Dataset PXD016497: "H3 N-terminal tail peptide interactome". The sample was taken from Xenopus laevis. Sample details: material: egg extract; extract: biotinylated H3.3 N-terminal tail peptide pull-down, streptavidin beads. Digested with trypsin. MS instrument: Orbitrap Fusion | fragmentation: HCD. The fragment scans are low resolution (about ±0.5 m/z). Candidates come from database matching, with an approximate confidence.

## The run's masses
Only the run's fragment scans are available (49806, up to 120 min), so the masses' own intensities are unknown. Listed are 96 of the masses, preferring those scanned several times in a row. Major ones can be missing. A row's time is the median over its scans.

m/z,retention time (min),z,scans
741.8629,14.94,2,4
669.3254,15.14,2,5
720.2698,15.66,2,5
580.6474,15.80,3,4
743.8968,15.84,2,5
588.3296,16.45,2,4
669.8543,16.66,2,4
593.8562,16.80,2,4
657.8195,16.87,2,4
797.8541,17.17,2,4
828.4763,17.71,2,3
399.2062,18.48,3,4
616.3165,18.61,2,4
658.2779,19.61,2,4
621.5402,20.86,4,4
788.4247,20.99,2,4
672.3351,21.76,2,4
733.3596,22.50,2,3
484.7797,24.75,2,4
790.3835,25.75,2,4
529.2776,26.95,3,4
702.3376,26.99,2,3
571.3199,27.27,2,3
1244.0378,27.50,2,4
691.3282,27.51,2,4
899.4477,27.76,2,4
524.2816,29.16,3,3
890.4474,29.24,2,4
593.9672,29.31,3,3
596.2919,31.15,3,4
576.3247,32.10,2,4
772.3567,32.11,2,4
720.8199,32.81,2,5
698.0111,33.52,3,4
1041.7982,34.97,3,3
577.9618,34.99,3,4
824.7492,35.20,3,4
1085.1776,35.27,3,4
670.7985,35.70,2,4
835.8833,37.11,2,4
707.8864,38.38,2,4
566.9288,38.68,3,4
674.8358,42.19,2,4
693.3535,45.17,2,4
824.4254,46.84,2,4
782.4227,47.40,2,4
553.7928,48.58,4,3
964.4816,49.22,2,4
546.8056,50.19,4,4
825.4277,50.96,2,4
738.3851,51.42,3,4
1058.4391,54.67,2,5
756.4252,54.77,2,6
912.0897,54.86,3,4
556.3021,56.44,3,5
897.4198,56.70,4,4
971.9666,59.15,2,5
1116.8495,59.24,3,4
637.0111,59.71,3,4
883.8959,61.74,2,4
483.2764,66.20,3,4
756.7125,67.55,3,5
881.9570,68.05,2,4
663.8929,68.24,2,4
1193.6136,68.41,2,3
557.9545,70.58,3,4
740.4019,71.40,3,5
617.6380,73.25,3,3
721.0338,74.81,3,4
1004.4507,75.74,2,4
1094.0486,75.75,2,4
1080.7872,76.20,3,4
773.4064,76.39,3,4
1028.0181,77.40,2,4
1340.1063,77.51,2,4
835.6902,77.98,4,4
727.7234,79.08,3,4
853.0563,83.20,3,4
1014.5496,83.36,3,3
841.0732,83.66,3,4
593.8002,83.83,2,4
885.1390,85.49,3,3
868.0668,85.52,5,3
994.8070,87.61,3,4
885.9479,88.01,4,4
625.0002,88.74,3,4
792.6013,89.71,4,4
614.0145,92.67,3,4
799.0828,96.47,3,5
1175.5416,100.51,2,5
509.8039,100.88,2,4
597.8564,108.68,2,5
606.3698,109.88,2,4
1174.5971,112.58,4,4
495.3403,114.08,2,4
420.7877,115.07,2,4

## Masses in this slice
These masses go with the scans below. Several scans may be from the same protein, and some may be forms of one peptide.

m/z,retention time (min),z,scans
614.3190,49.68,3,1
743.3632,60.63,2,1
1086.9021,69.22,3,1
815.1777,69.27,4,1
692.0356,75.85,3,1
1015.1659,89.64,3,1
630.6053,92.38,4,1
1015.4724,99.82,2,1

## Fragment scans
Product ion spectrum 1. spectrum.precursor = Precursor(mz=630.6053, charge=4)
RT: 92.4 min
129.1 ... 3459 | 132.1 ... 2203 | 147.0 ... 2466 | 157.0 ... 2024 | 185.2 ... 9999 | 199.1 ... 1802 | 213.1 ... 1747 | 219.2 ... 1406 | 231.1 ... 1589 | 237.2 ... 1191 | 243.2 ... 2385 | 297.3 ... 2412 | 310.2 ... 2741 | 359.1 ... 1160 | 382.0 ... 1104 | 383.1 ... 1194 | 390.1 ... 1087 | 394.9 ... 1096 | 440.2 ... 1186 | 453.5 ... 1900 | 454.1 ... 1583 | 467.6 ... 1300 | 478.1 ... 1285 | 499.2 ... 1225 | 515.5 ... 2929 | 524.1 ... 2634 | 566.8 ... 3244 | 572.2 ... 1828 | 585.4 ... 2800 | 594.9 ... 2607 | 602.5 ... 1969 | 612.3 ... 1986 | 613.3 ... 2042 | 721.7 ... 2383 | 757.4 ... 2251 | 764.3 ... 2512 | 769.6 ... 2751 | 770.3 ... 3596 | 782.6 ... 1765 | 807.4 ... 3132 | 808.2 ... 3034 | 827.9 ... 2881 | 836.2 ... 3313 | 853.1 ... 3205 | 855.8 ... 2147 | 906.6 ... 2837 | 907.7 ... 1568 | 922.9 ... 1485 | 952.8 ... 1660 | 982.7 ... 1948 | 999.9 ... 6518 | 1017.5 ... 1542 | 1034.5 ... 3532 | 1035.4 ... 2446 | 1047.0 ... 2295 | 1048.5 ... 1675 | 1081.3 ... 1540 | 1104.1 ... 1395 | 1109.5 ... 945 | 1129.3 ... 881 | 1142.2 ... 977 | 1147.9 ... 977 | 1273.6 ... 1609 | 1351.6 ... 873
Best match: VINTEGRVQFDLLQVLLRDYK (confident, 99%)
Fragment ions:
129.1: y1-H2O
147.0: y1
185.2: a2
213.1: b2
310.2: y2
499.2: b9++
770.3: b7
807.4: y6
906.6: y7
907.7: y7 M+1
1034.5: y8
1035.4: y8 M+1
1047.0: y17++

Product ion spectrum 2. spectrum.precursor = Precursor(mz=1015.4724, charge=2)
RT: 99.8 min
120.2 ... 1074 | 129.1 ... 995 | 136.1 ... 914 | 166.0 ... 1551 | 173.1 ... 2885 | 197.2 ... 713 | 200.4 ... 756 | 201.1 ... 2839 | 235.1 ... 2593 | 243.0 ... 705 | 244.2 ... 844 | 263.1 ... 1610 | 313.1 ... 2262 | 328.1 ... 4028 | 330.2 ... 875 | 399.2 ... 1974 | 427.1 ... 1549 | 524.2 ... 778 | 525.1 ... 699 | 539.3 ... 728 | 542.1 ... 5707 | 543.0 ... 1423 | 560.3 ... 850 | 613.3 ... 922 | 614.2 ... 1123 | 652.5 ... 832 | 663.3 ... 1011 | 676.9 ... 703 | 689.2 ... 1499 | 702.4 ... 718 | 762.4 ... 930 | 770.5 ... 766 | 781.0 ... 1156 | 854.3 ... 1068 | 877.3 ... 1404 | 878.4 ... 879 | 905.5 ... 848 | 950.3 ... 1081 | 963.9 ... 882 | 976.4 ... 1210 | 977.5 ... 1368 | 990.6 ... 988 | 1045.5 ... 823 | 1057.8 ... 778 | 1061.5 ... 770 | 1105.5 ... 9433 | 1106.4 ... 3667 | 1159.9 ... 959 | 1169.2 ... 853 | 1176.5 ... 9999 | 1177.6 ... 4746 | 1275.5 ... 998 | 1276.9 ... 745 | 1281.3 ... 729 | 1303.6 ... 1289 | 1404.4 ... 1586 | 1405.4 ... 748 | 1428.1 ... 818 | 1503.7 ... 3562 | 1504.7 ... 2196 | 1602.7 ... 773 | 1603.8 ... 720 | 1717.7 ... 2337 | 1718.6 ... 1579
Best match: SIIEYRDLDAPDDVDFF (confident, 99%)
Fragment ions:
136.1: imm Y
166.0: y1
173.1: a2
201.1: b2
313.1: y2
762.4: b6
854.3: y7
877.3: b7
878.4: b7 M+1
990.6: b8
1105.5: b9
1106.4: b9 M+1
1176.5: b10
1177.6: b10 M+1
1503.7: b13
1504.7: b13 M+1
1602.7: b14
1603.8: b14 M+1
1717.7: b15
1718.6: b15 M+1

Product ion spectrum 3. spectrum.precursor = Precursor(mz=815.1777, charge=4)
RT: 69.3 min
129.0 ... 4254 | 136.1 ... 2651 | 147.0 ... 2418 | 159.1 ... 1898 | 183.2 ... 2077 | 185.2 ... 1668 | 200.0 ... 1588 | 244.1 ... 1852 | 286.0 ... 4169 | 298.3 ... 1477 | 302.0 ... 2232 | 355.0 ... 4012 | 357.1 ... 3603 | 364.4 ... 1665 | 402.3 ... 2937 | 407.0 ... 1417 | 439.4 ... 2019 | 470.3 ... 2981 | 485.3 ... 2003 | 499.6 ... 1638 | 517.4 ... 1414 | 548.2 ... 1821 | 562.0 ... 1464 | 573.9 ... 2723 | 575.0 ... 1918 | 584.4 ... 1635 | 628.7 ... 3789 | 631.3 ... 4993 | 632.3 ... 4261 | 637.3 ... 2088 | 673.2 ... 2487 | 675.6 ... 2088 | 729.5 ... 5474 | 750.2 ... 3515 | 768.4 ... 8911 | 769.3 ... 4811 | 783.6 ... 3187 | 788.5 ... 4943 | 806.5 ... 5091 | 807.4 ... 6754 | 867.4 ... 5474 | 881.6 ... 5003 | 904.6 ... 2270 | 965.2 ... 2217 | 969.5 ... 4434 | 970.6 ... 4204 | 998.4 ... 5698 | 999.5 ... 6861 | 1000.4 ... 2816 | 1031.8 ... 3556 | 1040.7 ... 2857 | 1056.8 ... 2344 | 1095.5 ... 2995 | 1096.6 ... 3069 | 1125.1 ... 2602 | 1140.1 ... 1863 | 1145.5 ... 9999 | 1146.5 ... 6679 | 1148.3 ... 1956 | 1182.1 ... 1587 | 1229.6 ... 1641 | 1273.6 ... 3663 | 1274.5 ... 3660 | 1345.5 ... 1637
Best match: LIHALDERAQLWEGEQGDQVVSAQNPILK (confident, 99%)
Fragment ions:
129.0: y1-H2O
147.0: y1
159.1: imm W
364.4: b3
470.3: y4
485.3: y9++
548.2: b5
584.4: y5
783.6: y7
788.5: b13++
881.6: b15++
965.2: b17-H2O++
969.5: y9
999.5: y18++
1031.8: b18++
1095.5: b19++
1145.5: b20++
1273.6: b23++

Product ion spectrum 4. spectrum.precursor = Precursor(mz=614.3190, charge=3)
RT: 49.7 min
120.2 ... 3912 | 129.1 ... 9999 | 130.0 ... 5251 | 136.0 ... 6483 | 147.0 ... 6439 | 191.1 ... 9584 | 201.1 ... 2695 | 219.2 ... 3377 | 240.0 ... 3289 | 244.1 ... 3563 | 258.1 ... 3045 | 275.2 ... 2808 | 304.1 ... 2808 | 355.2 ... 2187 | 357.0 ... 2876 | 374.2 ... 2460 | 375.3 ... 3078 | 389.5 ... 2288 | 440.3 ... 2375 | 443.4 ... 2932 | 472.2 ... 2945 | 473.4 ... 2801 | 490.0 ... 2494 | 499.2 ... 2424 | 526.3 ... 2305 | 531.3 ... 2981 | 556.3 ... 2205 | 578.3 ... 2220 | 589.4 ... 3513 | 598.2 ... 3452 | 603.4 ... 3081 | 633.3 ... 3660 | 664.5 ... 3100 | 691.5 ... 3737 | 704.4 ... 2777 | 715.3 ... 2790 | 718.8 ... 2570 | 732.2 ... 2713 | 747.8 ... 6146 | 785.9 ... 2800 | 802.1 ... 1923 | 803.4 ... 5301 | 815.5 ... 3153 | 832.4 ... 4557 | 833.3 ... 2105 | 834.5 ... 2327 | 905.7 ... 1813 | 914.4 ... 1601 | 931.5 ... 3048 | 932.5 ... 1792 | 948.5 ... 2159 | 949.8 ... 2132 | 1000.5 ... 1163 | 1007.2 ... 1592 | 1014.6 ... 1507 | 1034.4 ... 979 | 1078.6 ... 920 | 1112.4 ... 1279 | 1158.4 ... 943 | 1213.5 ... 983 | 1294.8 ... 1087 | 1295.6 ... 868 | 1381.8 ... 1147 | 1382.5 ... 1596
Best match: AFQISTDFVQDSKVQK (confident, 99%)
Fragment ions:
120.2: imm F
129.1: y1-H2O
147.0: y1
191.1: a2
201.1: b2-H2O
219.2: b2
275.2: y2
374.2: y3
499.2: y13+++
589.4: y5
691.5: y12++
704.4: y6
747.8: y13++
832.4: y7
833.3: y7 M+1
931.5: y8
932.5: y8 M+1
1078.6: y9
1381.8: y12

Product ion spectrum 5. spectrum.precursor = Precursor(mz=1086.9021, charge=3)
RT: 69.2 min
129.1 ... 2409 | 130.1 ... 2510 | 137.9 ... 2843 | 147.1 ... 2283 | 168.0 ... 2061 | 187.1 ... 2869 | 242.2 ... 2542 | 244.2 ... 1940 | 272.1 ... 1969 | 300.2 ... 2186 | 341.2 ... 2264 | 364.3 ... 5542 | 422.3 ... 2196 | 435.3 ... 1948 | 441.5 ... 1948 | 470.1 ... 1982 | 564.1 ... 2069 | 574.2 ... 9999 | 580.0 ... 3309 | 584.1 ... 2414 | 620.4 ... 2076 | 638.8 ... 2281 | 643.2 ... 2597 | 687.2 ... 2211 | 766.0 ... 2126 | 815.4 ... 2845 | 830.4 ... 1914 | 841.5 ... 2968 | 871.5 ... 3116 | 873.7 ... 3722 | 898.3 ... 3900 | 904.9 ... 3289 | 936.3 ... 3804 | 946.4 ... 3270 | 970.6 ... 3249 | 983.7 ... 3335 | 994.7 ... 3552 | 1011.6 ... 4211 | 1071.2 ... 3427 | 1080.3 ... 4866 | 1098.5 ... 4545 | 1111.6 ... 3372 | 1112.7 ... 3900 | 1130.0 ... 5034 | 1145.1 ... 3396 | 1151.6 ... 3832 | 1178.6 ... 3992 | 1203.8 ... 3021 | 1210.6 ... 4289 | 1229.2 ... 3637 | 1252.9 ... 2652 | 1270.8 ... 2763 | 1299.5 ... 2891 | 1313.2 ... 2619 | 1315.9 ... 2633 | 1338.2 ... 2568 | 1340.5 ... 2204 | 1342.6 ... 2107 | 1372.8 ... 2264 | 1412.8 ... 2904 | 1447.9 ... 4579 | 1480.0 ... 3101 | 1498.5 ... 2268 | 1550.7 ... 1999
Best match: LIHALDERAQLWEGEQGDQVVSAQ(deam)NPILK (possible, 45%) / LIHALDERAQLWEGEQGDQVVSAQNPILK selected as M+1 (unlikely, 30%) / LIHALDERAQLWEGEQGDQVVSAQN(deam)PILK (unlikely, 10%)
Fragment ions, assuming the first:
129.1: y1-H2O
130.1: y1-NH3
147.1: y1
187.1: y3++
242.2: y2-H2O
364.3: b3
435.3: b4
470.1: y4
574.2: b10++
871.5: y8
970.6: y9
1011.6: y27+++
1145.1: b20++
1229.2: b22-H2O++
1338.2: b24++
1412.8: y25++

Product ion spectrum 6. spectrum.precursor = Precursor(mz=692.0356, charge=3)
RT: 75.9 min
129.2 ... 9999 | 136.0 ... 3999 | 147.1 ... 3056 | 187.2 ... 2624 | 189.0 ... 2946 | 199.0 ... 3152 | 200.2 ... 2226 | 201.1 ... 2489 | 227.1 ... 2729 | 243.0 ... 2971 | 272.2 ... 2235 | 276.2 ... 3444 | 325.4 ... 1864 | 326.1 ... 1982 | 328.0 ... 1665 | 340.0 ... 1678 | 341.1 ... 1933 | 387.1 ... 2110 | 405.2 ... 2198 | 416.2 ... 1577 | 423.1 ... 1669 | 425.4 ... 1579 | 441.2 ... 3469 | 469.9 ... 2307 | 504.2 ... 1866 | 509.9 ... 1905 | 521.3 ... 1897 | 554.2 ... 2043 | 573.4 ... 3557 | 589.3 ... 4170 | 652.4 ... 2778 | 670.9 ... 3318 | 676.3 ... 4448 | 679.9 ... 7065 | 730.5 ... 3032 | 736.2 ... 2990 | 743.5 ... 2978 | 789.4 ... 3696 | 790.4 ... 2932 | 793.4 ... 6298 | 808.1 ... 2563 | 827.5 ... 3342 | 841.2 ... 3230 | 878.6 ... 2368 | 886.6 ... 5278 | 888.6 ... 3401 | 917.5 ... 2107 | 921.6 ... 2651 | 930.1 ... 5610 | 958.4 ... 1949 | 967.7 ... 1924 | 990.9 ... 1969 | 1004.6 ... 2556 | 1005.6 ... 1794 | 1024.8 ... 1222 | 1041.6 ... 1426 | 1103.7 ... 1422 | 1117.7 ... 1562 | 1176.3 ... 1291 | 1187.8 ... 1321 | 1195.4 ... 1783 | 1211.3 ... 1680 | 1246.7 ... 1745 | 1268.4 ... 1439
Best match: ESELLQKEISQLSALEEK (confident, 99%)
Fragment ions:
129.2: y1-H2O
147.1: y1
189.0: a2
199.0: b2-H2O
276.2: y2
328.0: b3-H2O
405.2: y3
441.2: b4-H2O
554.2: b5-H2O
589.3: y5
676.3: y6
743.5: b13++
789.4: y7
917.5: y8
1004.6: y9
1005.6: y9 M+1
1117.7: y10
1246.7: y11

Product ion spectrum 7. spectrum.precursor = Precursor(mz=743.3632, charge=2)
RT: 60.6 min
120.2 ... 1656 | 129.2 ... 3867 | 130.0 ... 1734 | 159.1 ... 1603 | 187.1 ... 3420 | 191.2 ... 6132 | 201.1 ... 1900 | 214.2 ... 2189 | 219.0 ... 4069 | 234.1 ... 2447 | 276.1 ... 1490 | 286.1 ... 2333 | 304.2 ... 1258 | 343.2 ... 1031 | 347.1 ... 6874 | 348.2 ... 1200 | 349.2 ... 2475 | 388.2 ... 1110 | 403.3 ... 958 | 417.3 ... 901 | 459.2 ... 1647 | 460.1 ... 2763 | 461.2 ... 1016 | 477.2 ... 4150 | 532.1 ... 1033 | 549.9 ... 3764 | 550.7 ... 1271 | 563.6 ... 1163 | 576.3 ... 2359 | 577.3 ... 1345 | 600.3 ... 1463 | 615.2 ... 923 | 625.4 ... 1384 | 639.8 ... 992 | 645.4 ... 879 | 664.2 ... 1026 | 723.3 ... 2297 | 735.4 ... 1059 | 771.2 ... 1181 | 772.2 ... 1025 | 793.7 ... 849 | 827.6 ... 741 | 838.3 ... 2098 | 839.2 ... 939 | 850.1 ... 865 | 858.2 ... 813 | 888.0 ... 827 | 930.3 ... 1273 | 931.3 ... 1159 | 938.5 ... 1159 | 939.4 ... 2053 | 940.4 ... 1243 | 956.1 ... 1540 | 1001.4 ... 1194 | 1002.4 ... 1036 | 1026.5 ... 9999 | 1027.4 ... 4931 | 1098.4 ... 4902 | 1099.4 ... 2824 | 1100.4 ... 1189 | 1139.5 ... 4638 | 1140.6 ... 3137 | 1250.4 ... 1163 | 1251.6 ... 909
Relative to scan 4, the neutral mass is about 355.22 Da lighter. Shared peaks include that scan's b2. Moved by the same mass: scan 4's y5 to 234.1 (y2 here), y6 to 349.2 (y3 here), y7 to 477.2 (y4 here), y8 to 576.3 (y5 here), y9 to 723.3 (y6 here).
Best match: AFQISTDFVQDSK (confident, 99%)
Fragment ions:
120.2: imm F
129.2: y1-H2O
191.2: a2
201.1: b2-H2O
219.0: b2
234.1: y2
347.1: b3
349.2: y3
459.2: y4-H2O
460.1: b4 or y4-NH3
477.2: y4
576.3: y5
723.3: y6
838.3: y7
839.2: y7 M+1
939.4: y8
940.4: y8 M+1
1026.5: y9
1027.4: y9 M+1
1139.5: y10
1140.6: y10 M+1

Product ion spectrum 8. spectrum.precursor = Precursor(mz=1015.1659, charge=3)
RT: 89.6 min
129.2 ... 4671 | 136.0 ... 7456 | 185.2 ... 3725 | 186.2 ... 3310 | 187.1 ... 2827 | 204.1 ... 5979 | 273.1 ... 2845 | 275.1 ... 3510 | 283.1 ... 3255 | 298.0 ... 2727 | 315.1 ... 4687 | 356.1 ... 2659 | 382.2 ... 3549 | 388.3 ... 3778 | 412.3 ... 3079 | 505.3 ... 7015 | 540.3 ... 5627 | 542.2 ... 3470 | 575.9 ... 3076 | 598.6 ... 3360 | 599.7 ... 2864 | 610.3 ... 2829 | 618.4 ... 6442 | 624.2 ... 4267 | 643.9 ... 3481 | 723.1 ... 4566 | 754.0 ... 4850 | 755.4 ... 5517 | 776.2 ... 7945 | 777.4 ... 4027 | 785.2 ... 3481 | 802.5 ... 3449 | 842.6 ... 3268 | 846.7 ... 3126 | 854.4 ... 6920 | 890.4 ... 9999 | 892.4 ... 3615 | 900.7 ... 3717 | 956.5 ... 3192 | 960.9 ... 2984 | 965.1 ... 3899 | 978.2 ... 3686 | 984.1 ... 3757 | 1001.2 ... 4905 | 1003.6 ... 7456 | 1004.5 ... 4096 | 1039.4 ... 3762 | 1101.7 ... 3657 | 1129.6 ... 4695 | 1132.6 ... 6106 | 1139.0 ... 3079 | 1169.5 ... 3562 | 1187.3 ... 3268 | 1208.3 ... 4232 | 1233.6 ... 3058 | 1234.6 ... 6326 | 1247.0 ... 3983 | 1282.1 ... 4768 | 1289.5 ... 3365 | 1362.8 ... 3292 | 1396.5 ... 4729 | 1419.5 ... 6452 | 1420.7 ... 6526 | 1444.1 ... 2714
Best match: ALQNLSQVFSTSGYQGETELNSAITEAGK (confident, 99%)
Fragment ions:
136.0: imm Y
185.2: b2
204.1: y2
275.1: y3
505.3: y5
540.3: b5
610.3: b6-NH3
618.4: y6
755.4: b7
776.2: y8
777.4: y8 M+1
854.4: b8
890.4: y9
956.5: b18++
1003.6: y10
1004.5: y10 M+1
1132.6: y11
1233.6: y12
1362.8: y13
1419.5: y14
1420.7: b27++

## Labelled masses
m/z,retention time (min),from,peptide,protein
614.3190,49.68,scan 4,AFQISTDFVQDSKVQK,Vitellogenin-A1 (A0A1L8GLM1)
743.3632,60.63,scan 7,AFQISTDFVQDSK,Vitellogenin-A1 (A0A1L8GLM1)
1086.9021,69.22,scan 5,LIHALDERAQLWEGEQGDQVVSAQ(deam)NPILK (uncertain),srrt-b
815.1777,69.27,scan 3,LIHALDERAQLWEGEQGDQVVSAQNPILK,srrt-b
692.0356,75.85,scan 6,ESELLQKEISQLSALEEK,pold1.L
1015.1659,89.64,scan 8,ALQNLSQVFSTSGYQGETELNSAITEAGK,snx9.S
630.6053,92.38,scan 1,VINTEGRVQFDLLQVLLRDYK,pold1.L
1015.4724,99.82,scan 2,SIIEYRDLDAPDDVDFF,srrt-b (or a close relative)

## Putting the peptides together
- Scans 1 and 6: 2 peptides of DNA polymerase (pold1.L, Q642R8). These scans cover residues 453-473 and 1038-1055 of its 1109 residues.
- Scans 2, 3 and 5: 2 peptides of Serrate RNA effector molecule homolog B (srrt-b, Q6INH5). These scans cover residues 511-539 and 828-844 of its 844 residues. 1 of the peptides could also come from a close relative.
- Scans 4 and 7: 2 peptides of Vitellogenin-A1 (LOC108714181, A0A1L8GLM1). These scans cover residues 412-427 of its 1816 residues.